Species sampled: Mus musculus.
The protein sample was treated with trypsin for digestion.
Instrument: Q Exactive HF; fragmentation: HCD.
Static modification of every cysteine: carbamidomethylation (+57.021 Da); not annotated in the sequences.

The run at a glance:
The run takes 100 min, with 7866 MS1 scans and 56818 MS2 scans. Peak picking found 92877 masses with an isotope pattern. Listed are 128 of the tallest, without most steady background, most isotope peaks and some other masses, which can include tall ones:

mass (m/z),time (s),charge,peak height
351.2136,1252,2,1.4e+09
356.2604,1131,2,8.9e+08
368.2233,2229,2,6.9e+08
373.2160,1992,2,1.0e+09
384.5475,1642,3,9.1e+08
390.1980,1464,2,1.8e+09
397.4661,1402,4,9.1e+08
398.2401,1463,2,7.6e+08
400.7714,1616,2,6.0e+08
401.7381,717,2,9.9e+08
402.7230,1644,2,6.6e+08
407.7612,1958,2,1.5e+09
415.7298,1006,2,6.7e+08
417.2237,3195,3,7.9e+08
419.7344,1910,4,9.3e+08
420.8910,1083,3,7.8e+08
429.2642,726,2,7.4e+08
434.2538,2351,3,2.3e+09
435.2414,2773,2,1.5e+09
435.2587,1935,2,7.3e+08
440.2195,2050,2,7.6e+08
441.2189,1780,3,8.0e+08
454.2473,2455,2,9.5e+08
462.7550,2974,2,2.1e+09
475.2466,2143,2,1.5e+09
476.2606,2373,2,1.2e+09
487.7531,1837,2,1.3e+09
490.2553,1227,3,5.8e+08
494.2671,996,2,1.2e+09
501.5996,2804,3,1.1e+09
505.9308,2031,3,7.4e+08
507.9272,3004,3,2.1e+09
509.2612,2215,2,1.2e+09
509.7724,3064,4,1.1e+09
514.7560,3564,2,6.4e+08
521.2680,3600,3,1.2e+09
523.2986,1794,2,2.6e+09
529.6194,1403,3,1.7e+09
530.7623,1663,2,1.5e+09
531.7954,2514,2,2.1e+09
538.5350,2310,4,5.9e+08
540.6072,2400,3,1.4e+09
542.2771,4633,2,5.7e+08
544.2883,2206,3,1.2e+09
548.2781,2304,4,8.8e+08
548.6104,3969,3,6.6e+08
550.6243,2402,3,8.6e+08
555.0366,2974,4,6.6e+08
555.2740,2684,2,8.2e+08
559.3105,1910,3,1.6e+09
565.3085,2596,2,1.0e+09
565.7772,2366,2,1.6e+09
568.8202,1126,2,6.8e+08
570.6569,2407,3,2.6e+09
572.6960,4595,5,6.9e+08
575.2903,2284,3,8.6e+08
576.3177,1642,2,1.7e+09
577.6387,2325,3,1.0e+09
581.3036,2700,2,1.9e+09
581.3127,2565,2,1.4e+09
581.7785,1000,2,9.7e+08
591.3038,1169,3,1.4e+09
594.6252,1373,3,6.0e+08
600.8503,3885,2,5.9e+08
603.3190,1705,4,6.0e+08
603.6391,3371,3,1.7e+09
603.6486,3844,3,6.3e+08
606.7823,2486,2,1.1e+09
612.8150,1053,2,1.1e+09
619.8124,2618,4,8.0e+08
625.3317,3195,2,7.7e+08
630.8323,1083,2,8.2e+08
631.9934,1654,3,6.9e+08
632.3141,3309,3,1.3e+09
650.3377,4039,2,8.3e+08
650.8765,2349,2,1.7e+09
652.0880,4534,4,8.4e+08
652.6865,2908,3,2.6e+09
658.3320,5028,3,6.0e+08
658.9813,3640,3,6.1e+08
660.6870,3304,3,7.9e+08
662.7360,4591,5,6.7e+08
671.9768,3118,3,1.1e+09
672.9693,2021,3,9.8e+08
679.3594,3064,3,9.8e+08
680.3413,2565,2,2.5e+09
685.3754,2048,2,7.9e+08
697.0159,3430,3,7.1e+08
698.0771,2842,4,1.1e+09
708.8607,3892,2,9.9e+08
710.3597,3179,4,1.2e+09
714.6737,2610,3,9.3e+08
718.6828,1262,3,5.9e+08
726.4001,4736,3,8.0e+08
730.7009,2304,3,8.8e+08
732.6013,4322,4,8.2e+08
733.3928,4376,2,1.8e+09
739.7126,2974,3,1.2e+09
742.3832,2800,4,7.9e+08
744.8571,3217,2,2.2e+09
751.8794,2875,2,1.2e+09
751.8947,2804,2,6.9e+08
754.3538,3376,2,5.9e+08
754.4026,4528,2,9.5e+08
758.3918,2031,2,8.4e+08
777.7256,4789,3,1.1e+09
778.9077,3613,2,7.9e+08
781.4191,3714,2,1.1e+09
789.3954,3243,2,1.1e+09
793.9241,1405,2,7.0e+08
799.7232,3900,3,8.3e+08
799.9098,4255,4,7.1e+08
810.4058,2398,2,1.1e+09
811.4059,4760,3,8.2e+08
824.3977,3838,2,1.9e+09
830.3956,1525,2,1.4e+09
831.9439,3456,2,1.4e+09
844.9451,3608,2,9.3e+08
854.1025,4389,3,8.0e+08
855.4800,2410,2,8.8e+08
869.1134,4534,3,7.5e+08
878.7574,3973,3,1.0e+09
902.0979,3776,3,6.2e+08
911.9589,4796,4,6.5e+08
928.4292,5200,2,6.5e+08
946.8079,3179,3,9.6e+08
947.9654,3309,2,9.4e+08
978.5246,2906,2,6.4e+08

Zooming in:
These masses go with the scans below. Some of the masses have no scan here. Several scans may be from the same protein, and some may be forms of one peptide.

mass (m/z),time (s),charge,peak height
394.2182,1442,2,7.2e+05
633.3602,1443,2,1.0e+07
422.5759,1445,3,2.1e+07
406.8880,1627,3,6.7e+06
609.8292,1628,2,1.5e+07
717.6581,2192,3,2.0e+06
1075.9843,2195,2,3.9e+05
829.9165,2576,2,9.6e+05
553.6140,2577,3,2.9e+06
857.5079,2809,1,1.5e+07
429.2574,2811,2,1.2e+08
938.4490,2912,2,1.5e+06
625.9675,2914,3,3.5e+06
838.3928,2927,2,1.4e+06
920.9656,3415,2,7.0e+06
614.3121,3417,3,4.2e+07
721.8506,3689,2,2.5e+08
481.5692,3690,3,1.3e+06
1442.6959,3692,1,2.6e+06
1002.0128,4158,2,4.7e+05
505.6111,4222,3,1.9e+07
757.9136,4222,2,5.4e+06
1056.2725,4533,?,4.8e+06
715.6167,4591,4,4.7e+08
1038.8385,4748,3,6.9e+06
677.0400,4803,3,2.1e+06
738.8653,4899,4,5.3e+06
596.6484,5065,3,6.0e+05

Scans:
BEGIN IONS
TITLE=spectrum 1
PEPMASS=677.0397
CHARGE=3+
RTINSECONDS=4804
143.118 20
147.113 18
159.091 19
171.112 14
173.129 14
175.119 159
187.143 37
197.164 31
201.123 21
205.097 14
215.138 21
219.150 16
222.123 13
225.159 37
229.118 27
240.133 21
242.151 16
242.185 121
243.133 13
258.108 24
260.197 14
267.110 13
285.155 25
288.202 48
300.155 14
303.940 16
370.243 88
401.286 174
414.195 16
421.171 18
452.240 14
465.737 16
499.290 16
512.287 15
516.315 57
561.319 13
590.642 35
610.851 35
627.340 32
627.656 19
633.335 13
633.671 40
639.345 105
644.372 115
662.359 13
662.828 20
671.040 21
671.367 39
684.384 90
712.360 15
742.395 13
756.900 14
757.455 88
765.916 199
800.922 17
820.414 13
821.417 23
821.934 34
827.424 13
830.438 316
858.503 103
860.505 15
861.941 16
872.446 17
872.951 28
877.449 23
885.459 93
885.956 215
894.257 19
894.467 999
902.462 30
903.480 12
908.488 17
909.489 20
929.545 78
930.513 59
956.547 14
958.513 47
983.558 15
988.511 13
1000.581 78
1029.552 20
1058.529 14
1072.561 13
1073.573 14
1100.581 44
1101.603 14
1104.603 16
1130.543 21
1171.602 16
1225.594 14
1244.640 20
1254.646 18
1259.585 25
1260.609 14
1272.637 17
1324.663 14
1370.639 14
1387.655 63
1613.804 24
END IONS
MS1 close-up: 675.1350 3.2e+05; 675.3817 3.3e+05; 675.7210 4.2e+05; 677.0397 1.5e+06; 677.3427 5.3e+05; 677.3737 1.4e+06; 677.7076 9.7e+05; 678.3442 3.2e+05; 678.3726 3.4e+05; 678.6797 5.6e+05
Fragment matches: nothing assigned
Ranked matches: none found

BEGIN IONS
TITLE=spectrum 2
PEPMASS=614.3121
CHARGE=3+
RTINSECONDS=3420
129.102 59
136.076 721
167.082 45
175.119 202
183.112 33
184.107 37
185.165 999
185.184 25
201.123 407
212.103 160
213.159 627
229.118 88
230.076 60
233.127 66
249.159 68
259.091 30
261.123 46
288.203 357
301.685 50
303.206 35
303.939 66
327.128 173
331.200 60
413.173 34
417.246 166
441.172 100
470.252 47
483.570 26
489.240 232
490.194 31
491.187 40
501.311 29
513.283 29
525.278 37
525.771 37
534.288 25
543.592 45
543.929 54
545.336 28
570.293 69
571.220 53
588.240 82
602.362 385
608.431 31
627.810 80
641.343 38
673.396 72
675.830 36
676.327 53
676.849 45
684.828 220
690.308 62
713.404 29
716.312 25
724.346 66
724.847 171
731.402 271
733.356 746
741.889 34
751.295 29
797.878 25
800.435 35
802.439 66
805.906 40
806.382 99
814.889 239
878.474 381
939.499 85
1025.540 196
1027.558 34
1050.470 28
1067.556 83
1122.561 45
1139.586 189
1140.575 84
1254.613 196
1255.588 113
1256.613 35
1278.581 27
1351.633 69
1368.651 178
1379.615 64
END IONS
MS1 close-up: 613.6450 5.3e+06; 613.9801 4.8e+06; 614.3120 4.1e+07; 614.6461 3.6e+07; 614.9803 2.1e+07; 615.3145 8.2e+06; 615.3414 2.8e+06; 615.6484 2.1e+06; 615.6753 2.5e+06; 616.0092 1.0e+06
Fragment matches: y1 +R 175.119, y2 +L 288.203, y3 +E 417.246, y4 +K 545.336, y5 +G 602.362, y5++ 301.685, y6 +E 731.402, y7 +F 878.474, y8 +F 1025.540, y9 +N 1139.586, y9++ 570.293, y10 +D 1254.613, y10++ 627.810, y11 +N 1368.651, y11++ 684.828, y12++ +P 733.356, y12+++ 489.240, y13++ +Y 814.889, y13+++ 543.592, b2 +VL 213.159, y9-NH3 1122.561, y11-NH3 1351.633, y11-H2O++ 675.830, y12-H2O++ 724.346, y12-NH3++ 724.847, y13-NH3++ 806.382, b11-H2O 1278.581, a2 185.165, int(PN-CO) 184.107, int(PN) 212.103, int(ND) 230.076, int(YP-CO) 233.127, int(YP) 261.123, int(PND) 327.128, int(PNDN) 441.172, int(YPND) 490.194, int(NDNF) 491.187, int(PNDNF) 588.240, immonium Y 136.076, y13+++ 13C 543.929, y11-H2O++ 13C 676.327
Ranked matches:
* VLYPNDNFFEGKELR, high

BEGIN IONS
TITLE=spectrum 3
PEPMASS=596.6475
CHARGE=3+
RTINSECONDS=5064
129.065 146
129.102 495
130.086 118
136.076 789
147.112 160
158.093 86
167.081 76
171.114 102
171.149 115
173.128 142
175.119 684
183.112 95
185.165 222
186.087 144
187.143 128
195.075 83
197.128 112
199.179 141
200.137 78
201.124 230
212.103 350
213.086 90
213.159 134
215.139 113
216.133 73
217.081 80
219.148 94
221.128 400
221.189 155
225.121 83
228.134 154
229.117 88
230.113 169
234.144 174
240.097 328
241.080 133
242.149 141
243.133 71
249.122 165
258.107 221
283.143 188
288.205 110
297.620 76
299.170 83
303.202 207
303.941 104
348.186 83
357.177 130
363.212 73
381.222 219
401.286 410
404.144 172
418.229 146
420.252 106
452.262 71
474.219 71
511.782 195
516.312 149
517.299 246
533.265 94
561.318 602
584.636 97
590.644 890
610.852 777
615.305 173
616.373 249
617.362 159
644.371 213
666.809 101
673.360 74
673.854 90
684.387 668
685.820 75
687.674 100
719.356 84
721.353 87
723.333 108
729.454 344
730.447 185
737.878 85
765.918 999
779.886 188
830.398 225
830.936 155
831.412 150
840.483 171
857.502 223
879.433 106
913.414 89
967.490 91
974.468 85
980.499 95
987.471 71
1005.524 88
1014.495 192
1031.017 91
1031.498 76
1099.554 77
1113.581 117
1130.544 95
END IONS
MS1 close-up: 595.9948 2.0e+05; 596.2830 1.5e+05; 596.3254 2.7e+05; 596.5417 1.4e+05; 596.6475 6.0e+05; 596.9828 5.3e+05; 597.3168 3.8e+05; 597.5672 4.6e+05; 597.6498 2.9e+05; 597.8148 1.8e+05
Fragment matches: nothing assigned
Ranked matches: unknown

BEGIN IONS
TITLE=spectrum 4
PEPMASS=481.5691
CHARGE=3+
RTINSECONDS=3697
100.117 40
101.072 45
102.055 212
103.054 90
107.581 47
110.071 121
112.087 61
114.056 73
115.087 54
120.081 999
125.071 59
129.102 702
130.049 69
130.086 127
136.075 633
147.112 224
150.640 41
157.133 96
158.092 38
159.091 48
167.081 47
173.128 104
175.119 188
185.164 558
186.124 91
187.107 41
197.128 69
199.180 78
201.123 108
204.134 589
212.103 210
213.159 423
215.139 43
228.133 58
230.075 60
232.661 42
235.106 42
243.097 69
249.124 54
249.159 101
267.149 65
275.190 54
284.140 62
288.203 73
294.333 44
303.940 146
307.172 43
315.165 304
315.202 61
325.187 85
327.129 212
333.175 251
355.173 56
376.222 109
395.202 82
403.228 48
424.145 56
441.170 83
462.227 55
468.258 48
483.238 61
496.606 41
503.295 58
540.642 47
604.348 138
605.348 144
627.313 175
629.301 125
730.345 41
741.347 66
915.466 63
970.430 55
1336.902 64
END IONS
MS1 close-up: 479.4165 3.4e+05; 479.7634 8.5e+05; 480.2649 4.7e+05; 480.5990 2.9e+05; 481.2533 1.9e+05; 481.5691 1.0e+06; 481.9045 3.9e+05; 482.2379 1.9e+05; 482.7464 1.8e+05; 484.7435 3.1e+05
Against scan 2, the neutral mass is about 398.23 Da lighter. Recurring here: scan 2's b2. Shifted by that mass: scan 2's y4 to 147.112 (y1 here), y5 to 204.134 (y2 here), y6 to 333.175 (y3 here), y8 to 627.313 (y5 here), y11 to 970.430 (y8 here).
Fragment matches: y1 +K 147.112, y2 +G 204.134, y3 +E 333.175, y5 +FF 627.313, y8 +NDN 970.430, b2 +VL 213.159, b3 +Y 376.222, y1-H2O 129.102, y1-NH3 130.086, y2-H2O 186.124, y2-NH3 187.107, y3-H2O 315.165, a2 185.164, int(PN) 212.103, int(ND) 230.075, int(PND) 327.129, int(PNDN) 441.170, immonium E 102.055, immonium F 120.081, immonium Y 136.075
Ranked matches:
* VLYPNDNFFEGK, high

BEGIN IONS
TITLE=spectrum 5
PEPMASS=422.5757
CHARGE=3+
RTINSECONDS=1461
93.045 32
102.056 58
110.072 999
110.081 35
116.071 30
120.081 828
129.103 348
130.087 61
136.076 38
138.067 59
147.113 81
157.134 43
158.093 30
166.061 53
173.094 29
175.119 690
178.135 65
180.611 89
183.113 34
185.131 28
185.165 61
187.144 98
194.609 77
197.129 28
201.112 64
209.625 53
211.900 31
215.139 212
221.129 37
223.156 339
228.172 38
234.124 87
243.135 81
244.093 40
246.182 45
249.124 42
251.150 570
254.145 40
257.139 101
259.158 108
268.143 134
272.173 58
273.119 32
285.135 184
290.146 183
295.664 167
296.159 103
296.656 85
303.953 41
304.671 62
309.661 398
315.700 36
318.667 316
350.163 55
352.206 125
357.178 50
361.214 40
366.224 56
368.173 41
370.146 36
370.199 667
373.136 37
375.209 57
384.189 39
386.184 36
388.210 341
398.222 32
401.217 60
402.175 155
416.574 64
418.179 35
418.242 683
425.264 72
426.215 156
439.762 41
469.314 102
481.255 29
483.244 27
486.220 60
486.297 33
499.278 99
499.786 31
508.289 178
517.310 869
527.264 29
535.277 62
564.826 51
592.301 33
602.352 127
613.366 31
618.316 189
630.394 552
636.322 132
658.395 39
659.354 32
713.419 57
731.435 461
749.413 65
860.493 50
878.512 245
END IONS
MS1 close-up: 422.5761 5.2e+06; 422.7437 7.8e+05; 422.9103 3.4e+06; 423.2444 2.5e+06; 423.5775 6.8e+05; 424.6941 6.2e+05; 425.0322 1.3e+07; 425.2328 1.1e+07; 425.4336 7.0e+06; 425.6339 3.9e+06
Fragment matches: y1 +R 175.119, y2 +D 290.146, y3 +K 418.242, y3++ 209.625, y4 +V 517.310, y4++ 259.158, y5 +L 630.394, y5++ 315.700, y6 +T 731.435, y6++ 366.224, y7 +F 878.512, y7++ 439.762, y8++ +H 508.289, y9++ +L 564.826, b2 +HL 251.150, b3 +H 388.210, b3++ 194.609, b4 +F 535.277, b4++ 268.143, b5 +T 636.322, b5++ 318.667, b6 +L 749.413, b6++ 375.209, y1-NH3 158.093, y2-NH3 273.119, y3-NH3 401.217, y3-NH3++ 201.112, y5-NH3 613.366, y7-H2O 860.493, y8-H2O++ 499.278, b3-H2O 370.199, b5-H2O 618.316, b5-H2O++ 309.661, a2 223.156, precursor-H2O+++ 416.574, int(TL-CO) 187.144, int(TL-H2O) 197.129, int(TL) 215.139, int(FT-CO) 221.129, int(VK) 228.172, int(FT) 249.124, int(HF-CO) 257.139, int(HF) 285.135, int(HFT-H2O) 368.173, int(HFT) 386.184, int(LHF) 398.222, immonium H 110.072, immonium F 120.081
Ranked matches:
* HLHFTLVKDR, high

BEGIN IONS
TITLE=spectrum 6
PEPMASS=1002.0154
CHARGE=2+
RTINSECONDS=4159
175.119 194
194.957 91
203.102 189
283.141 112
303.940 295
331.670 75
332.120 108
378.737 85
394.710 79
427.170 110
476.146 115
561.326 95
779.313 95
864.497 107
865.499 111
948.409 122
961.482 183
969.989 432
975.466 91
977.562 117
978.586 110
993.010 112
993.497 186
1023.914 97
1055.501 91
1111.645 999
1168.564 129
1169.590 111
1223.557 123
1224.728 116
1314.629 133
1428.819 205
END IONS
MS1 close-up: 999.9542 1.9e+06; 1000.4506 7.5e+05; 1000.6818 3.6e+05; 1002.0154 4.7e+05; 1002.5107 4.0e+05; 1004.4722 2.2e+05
Fragment matches: y1 +R 175.119, y10 1111.645, y11 +I 1224.728, y13 +GF 1428.819, b4 476.146, precursor-H2O++ 993.010, precursor-NH3++ 993.497
Ranked matches:
* EGCEVGFIPSPVKLDSLR, fairly high

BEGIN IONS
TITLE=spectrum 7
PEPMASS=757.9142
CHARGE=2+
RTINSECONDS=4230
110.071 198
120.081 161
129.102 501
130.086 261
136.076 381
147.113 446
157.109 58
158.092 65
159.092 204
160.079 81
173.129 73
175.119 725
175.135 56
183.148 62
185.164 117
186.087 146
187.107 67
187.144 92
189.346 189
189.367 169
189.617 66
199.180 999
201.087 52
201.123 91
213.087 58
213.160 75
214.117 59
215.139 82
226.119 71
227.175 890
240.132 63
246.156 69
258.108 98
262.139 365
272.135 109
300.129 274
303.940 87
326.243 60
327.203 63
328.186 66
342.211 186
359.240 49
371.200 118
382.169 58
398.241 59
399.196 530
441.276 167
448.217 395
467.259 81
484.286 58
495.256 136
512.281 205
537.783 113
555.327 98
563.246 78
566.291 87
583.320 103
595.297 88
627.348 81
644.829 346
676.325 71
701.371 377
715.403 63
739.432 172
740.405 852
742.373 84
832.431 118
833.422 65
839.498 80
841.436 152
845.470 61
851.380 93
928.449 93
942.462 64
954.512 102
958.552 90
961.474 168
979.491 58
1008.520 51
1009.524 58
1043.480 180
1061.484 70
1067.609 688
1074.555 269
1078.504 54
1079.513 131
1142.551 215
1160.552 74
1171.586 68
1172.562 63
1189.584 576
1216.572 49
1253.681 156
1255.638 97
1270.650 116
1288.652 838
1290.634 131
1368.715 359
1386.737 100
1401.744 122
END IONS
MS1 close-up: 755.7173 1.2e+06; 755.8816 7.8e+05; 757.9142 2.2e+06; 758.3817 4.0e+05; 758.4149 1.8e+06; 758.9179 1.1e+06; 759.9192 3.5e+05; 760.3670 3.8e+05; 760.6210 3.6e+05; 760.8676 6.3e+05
Fragment matches: y1 +K 147.113, y2 +D 262.139, y3 +W 448.217, y4 +D 563.246, y5 +L 676.325, y6 +R 832.431, y7 +E 961.474, y8 +L 1074.555, y8++ 537.783, y9 +D 1189.584, y9++ 595.297, y10 +V 1288.652, y10++ 644.829, y11 +L 1401.744, y11++ 701.371, b2 +IL 227.175, b3 +V 326.243, b7 839.498, b9 +LD 1067.609, b10 +W 1253.681, b10++ 627.348, b11 +D 1368.715, y1-H2O 129.102, y1-NH3 130.086, y9-NH3 1172.562, y10-H2O 1270.650, a2 199.180, int(LV-CO) 185.164, int(LV) 213.160, int(LVD) 328.186, immonium W 159.092
Ranked matches:
* ILVDLERLDWDK, high

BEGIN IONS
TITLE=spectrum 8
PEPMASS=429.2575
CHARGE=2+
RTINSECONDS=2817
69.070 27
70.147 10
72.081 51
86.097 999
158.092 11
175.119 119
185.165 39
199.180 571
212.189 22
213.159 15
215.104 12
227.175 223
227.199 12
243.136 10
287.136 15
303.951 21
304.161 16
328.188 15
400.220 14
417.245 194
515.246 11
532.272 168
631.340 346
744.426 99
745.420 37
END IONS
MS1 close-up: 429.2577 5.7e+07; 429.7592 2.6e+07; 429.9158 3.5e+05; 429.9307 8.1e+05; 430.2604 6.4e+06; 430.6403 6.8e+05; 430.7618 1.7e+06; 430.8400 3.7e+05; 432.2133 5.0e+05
Against scan 7, this peptide measures about 657.31 Da lighter. The peaks in common include scan 7's b2. Shifted by that mass: scan 7's y6 to 175.119 (y1 here), y7 to 304.161 (y2 here), y8 to 417.245 (y3 here), y9 to 532.272 (y4 here), y10 to 631.340 (y5 here).
Fragment matches: y1 +R 175.119, y2 +E 304.161, y3 +L 417.245, y4 +D 532.272, y5 +V 631.340, y6 +L 744.426, b2 +IL 227.175, y1-NH3 158.092, y2-NH3 287.136, y3-NH3 400.220, y4-NH3 515.246, a2 199.180, int(LV-CO) 185.165, int(LV) 213.159, int(VD) 215.104, int(LVD) 328.188, immonium V 72.081, immonium L/I 86.097
Ranked matches:
* ILVDLER, high

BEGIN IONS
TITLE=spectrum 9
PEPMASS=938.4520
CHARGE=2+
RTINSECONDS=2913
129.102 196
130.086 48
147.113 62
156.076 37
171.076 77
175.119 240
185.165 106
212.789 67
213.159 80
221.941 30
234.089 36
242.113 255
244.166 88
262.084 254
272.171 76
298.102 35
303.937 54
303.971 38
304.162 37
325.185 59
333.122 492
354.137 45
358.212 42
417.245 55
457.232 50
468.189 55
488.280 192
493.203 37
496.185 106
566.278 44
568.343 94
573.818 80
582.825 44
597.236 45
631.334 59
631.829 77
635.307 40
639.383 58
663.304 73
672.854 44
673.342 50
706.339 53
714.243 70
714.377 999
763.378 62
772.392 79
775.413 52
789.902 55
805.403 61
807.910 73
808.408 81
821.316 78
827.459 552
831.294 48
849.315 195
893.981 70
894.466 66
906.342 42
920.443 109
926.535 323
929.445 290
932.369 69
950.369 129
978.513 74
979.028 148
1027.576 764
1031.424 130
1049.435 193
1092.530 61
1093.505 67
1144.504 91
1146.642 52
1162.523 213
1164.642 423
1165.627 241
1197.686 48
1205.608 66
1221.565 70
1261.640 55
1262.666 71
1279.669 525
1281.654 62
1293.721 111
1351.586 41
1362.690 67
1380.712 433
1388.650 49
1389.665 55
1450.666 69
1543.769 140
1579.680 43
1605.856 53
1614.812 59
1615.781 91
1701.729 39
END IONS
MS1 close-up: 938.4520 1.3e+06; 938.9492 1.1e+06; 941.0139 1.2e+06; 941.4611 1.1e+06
Fragment matches: y1 +R 175.119, y2 +E 304.162, y3 +L 417.245, y4 +A 488.280, y6 +PE 714.377, y7 +L 827.459, y8 +V 926.535, y9 +T 1027.576, y10 +H 1164.642, y10++ 582.825, y11 +N[Deamidated] 1279.669, y12 +T 1380.712, y13 +Y 1543.769, y13++ 772.392, y14 +A 1614.812, y14++ 807.910, b2 +TC 262.084, b3 +A 333.122, b4 +Y 496.185, b5 +T 597.236, b7 +N[Deamidated]H 849.315, b8 +T 950.369, b9 +V 1049.435, b10 +L 1162.523, y10-H2O 1146.642, y10-H2O++ 573.818, y11-H2O 1261.640, y11-H2O++ 631.334, y11-NH3++ 631.829, y12-H2O 1362.690, y13-H2O++ 763.378, b8-H2O 932.369, b9-H2O 1031.424, b10-H2O 1144.504, a2 234.089, a4 468.189, precursor-H2O++ 929.445, int(VL-CO) 185.165, int(VL) 213.159, y14++ 13C 808.408
Ranked matches:
* TCAYTN[Deamidated]HTVLPEALER, high

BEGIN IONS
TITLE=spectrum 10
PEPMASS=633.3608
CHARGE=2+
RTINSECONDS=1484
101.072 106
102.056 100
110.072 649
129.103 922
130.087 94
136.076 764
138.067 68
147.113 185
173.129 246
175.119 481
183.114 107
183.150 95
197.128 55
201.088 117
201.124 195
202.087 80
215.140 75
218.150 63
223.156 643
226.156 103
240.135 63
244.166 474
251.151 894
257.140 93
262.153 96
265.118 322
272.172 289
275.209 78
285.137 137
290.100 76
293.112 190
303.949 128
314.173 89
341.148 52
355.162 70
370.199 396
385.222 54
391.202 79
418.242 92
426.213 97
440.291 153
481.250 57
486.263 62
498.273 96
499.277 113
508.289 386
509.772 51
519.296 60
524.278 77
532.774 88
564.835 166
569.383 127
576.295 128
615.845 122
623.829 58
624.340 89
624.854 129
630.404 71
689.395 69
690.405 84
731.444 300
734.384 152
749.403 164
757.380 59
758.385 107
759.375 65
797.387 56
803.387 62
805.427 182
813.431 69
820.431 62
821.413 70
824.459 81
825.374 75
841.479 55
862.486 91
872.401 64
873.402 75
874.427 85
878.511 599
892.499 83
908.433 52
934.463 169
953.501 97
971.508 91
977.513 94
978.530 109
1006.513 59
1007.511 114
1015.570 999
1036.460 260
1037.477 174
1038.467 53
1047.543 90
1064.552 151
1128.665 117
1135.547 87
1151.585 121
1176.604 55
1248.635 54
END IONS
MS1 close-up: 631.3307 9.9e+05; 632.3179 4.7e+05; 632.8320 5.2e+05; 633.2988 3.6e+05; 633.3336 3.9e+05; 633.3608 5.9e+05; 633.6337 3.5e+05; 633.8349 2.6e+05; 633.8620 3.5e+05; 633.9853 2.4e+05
Same neutral mass as scan 5, in a different charge state and at about the same time. Recurring here: that scan's b2, y1, y3, y6, y7, y8++ and y9++.
Fragment matches: y1 +R 175.119, y3 +KD 418.242, y6 +TLV 731.444, y7 +F 878.511, y8 +H 1015.570, y8++ 508.289, y9 +L 1128.665, y9++ 564.835, b2 +HL 251.151, b3-H2O 370.199, a2 223.156, precursor-NH3++ 624.854, immonium H 110.072
Ranked matches:
* HLHFTLVKDR, high

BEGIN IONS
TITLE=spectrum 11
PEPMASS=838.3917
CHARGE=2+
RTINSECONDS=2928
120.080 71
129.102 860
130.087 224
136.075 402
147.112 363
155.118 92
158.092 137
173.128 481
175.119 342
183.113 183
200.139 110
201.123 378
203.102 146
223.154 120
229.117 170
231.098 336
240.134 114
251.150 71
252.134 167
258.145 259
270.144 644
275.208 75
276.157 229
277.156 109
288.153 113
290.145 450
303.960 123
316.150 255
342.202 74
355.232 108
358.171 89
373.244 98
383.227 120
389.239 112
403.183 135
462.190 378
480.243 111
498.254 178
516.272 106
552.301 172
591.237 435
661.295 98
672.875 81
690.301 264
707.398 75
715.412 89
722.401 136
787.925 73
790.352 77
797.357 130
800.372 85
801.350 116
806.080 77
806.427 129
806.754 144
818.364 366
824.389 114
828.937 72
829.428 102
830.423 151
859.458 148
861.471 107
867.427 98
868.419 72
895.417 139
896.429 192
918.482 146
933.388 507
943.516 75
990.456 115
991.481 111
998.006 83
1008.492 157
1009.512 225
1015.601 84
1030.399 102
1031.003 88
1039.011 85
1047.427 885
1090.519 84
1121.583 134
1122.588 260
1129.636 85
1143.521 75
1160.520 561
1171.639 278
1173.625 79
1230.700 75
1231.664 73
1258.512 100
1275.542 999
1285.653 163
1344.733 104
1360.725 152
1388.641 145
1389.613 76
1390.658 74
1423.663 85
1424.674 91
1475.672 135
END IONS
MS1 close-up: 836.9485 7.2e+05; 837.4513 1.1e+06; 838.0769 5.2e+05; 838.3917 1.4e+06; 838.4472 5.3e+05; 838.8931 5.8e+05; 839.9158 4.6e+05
Fragment matches: y1 +R 175.119, y2 +D 290.145, y4 +GD 462.190, y5 +E 591.237, y6 +V 690.301, y7 +Q 818.364, y8 +D 933.388, y9 +N 1047.427, y10 +L 1160.520, y11 +D 1275.542, y12 +I 1388.641, y13 +S 1475.672, b2 +LS 201.123, b3 +S 288.153, b5 +ID 516.272, y1-NH3 158.092, y7-NH3 801.350, y9-NH3 1030.399, y11-NH3 1258.512, b2-H2O 183.113, b3-H2O 270.144, b4-H2O 383.227, b5-H2O 498.254, a2 173.128, int(ID) 229.117, int(SID) 316.150, int(IDL) 342.202, int(SSID) 403.183
Ranked matches:
* LSSIDLNDQVEGDDR, high

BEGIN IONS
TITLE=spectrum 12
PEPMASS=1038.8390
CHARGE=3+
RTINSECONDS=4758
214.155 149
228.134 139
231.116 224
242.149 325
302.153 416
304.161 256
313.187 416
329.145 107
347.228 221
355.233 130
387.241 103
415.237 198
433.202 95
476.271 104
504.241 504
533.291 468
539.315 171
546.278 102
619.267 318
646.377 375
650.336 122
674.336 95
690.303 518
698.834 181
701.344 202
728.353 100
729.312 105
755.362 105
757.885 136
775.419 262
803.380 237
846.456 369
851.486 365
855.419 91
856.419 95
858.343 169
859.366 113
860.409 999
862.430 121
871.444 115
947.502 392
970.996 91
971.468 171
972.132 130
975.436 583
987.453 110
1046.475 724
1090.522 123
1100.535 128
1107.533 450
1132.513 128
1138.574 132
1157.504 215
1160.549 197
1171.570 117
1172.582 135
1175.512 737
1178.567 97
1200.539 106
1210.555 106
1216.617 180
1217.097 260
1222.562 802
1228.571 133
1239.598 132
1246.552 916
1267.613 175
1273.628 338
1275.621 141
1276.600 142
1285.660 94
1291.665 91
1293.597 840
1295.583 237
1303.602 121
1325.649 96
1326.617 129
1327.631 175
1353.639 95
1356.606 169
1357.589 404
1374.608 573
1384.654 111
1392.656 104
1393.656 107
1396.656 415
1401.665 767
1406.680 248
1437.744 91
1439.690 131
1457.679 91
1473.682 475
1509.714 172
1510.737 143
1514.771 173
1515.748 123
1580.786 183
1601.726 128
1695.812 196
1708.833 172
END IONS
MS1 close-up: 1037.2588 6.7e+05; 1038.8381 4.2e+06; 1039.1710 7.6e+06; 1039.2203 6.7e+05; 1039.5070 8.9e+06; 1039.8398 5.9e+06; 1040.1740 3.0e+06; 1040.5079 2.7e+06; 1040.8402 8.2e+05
Fragment matches: y3 +TVK 347.228, y4 +E 476.271, y5 +G 533.291, y6 +L 646.377, y7 +E 775.419, y8 +A 846.456, y9 +T 947.502, y10 +C 1107.533, y11 +D 1222.562, y12 +A 1293.597, y13 +L 1406.680, y20++ 1132.513, y21++ +R 1210.555, y22++ +W 1303.602, y24++ +PV 1401.665, b3 +LAQ 313.187, b7 851.486, b14 1708.833, b24++ 1384.654, y24-H2O++ 1392.656, int(PPEFEE) 729.312
Ranked matches:
* LAQPVWRPPEFEEELADCTAELGETVK, high
Probably co-isolated: MVALMQEKNDLQLQVQAEADGLADAEER (3+), giving b2 231.116, b3 302.153, y2 304.161, b4 415.237, y3 433.202, y4 504.241, b5 546.278, y5 619.267, b6 674.336, y6 690.303, b7 803.380, y8 860.409, y9 975.436, y10 1046.475, b10 1160.549, y11 1175.512, y12 1246.552, b11 1273.628, y13 1374.608, y14 1473.682, b13 1514.771, y15 1601.726

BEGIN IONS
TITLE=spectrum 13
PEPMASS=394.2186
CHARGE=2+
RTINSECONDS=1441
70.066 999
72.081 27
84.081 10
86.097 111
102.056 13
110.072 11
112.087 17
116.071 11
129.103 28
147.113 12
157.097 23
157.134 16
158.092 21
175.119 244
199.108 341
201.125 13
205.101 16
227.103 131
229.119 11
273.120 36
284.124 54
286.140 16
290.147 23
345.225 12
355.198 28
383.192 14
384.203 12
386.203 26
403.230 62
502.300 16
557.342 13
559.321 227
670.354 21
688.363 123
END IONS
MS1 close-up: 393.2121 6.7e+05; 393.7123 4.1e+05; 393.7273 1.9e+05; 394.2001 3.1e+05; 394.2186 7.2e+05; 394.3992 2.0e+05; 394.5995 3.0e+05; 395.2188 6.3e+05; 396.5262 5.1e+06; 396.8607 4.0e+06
Fragment matches: y1 +R 175.119, y3 +DL 403.230, y4 +V 502.300, y5 +G 559.321, b2 +LD 229.119, b3 +G 286.140, y1-NH3 158.092, y3-NH3 386.203, a2 201.125, immonium V 72.081, immonium L/I 86.097, immonium R-NH3 112.087
Ranked matches:
* LDGVDLR, low
* LDGVDIR, low
* VDAVDLR, very low
* LDGVLDR, very low

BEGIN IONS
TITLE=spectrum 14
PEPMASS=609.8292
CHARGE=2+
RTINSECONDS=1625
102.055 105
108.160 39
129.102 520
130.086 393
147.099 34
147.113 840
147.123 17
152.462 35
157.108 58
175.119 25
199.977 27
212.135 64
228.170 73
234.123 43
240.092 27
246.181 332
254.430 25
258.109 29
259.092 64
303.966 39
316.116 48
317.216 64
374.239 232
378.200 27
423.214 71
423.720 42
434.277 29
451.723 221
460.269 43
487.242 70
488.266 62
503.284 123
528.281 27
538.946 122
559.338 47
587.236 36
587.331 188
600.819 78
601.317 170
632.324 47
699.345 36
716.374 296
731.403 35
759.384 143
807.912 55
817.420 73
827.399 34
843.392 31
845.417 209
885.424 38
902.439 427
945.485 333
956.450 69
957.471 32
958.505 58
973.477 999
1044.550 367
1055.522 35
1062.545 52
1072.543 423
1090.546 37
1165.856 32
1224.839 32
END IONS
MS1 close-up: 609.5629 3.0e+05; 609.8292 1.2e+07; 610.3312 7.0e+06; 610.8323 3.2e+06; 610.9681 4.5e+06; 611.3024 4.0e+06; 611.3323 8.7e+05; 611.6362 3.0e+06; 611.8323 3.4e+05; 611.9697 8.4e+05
Fragment matches: y1 +K 147.113, y2 +V 246.181, y3 +A 317.216, y4 +G 374.239, y5 +E 503.284, y6 +E 632.324, y10 1062.545, b4 488.266, b5 +V 587.331, b6 +E 716.374, b7 +E 845.417, b7++ 423.214, b8 +G 902.439, b8++ 451.723, b9 +A 973.477, b9++ 487.242, b10 +V 1072.543, y1-H2O 129.102, y1-NH3 130.086, y2-H2O 228.170, b6-NH3 699.345, b7-H2O 827.399, b9-NH3 956.450, b10-NH3 1055.522, a4 460.269, a5 559.338, a7 817.420, a9 945.485, a10 1044.550, precursor-H2O++ 600.819, precursor-NH3++ 601.317, int(EGA) 258.109, int(EE) 259.092, int(EEG) 316.116, immonium E 102.055
Ranked matches:
* RMSLVEEGAVK, high

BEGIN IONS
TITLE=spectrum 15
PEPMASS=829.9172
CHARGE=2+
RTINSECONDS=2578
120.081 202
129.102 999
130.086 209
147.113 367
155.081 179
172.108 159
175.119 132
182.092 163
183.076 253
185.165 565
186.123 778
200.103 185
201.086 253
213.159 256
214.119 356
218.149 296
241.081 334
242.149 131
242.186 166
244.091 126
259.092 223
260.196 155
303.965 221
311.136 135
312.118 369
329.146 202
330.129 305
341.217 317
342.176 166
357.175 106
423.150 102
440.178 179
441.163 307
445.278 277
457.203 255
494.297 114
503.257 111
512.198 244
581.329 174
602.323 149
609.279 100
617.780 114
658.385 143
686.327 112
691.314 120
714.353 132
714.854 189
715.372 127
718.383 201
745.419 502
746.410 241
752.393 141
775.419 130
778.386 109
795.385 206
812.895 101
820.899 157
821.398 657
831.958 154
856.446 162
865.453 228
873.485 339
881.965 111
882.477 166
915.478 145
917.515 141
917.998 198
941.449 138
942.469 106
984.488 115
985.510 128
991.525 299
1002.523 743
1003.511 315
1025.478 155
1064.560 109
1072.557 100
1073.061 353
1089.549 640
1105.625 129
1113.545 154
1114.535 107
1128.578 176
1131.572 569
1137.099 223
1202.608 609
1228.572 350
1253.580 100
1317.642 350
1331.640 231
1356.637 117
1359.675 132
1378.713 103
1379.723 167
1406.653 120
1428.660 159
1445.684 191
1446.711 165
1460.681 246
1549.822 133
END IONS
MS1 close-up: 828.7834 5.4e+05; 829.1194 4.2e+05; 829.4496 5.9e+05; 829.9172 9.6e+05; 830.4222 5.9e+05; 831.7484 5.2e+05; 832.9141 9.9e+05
Fragment matches: y1 +K 147.113, y2 +L 260.196, y4 +SF 494.297, y5 +S 581.329, y6 +H 718.383, y7 +F 865.453, y8 +H 1002.523, y9 +S 1089.549, y11 +DI 1317.642, b2 +NV 214.119, b3 +Q 342.176, b4 +D 457.203, b8 941.449, y1-H2O 129.102, y1-NH3 130.086, y2-H2O 242.186, y8-H2O 984.488, y12-H2O++ 714.353, y12-NH3++ 714.854, b4-NH3 440.178, b11-H2O++ 617.780, b12-H2O++ 691.314, a2 186.123, precursor-H2O++ 820.899, precursor-NH3++ 821.398, int(QDI) 357.175, immonium F 120.081
Ranked matches:
* NVQDISHFHSSFLK, high

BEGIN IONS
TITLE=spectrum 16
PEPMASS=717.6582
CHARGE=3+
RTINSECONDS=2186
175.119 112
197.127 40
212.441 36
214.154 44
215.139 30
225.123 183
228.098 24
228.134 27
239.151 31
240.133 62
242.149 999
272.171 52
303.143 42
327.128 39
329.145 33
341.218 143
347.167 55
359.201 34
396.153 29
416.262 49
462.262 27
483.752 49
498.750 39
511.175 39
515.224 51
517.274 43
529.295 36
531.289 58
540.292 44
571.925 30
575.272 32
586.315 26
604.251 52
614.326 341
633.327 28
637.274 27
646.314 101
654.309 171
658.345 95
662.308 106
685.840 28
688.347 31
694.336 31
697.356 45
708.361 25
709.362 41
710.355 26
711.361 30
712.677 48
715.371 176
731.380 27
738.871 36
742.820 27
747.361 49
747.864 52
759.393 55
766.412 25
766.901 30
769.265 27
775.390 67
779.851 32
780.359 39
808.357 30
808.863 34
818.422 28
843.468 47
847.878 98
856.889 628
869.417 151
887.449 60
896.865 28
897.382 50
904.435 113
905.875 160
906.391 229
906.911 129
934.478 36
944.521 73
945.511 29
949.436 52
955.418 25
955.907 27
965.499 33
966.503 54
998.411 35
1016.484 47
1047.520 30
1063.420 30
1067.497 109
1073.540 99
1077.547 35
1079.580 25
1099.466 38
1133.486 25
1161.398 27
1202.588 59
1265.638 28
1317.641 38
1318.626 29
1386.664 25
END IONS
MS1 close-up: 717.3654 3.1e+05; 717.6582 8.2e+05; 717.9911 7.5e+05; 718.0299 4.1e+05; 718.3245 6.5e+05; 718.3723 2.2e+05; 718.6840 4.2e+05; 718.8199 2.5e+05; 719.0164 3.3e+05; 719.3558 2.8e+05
Fragment matches: y1 +R 175.119, y2 +P 272.171, y3 +S 359.201, y5 +SA 517.274, y6 +P 614.326, y7 +T 715.371, y8 +K 843.468, y9 +T 944.521, y10 +E 1073.540, y11 +E 1202.588, y12 +D 1317.641, y13++ +S[Phospho] 742.820, y17++ 905.875, y17+++ 604.251, y18++ +V 955.418, y18+++ 637.274, b2 +LQ 242.149, b3 +V 341.218, y7-H2O 697.356, y13-H3PO4 1386.664, y15-H3PO4++ 779.851, y16-H3PO4++ 808.357, y17-H3PO4++ 856.889, y17-H2O++ 896.865, b2-NH3 225.123, a2 214.154, int(VP) 197.127, int(QV) 228.134, int(PGGD) 327.128, y15-H3PO4++ 13C 780.359, y16-H3PO4++ 13C 808.863
Ranked matches:
* LQVPGGDS[Phospho]DEETKTPSASPR, fairly high

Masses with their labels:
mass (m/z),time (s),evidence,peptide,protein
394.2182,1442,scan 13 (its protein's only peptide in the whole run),LDGVDLR (only a guess),"Lct, if the peptide is right (rests on one peptide)"
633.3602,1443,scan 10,HLHFTLVKDR,Pygm (or a close relative)
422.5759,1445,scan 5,HLHFTLVKDR,Pygm (or a close relative)
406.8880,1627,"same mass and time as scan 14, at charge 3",RMSLVEEGAVK,Pygm
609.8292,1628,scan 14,RMSLVEEGAVK,Pygm
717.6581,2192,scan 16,LQVPGGDS[Phospho]DEETKTPSASPR,Obscn
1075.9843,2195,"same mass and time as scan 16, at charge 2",LQVPGGDS[Phospho]DEETKTPSASPR,Obscn
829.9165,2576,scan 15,NVQDISHFHSSFLK,Obscn
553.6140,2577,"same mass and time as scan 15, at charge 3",NVQDISHFHSSFLK,Obscn
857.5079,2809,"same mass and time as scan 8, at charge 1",ILVDLER,Pygm
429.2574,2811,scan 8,ILVDLER,Pygm
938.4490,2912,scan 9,TCAYTN[Deamidated]HTVLPEALER,Pygm (or a close relative)
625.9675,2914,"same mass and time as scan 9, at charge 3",TCAYTN[Deamidated]HTVLPEALER,Pygm (or a close relative)
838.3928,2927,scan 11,LSSIDLNDQVEGDDR,Obscn
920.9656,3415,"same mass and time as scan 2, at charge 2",VLYPNDNFFEGKELR,Pygm (or a close relative)
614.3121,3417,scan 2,VLYPNDNFFEGKELR,Pygm (or a close relative)
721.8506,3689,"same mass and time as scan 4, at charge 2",VLYPNDNFFEGK,Pygm (or a close relative)
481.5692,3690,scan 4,VLYPNDNFFEGK,Pygm (or a close relative)
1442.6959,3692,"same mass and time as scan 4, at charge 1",VLYPNDNFFEGK,Pygm (or a close relative)
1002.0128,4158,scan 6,EGCEVGFIPSPVKLDSLR,Cacnb1
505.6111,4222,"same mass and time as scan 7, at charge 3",ILVDLERLDWDK,Pygm
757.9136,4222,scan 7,ILVDLERLDWDK,Pygm
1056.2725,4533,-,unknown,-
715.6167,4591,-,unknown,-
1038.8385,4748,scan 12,LAQPVWRPPEFEEELADCTAELGETVK,Obscn
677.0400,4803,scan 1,unknown,-
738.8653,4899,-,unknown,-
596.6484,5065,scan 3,unknown,-

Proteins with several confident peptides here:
- Scans 2, 4, 5, 7, 8, 9, 10 and 14: 7 peptides of Glycogen phosphorylase, muscle form (Pygm, Q9WUB3). These scans cover residues 35-44, 279-293, 353-364, 372-387 and 428-438 of its 842 residues. 4 of the peptides could also come from a close relative.
- Scans 11, 12, 15 and 16: 4 peptides of Obscurin (Obscn, A2AAJ9). These scans cover residues 6505-6524, 6692-6705, 6902-6916 and 6955-6981 of its 8886 residues.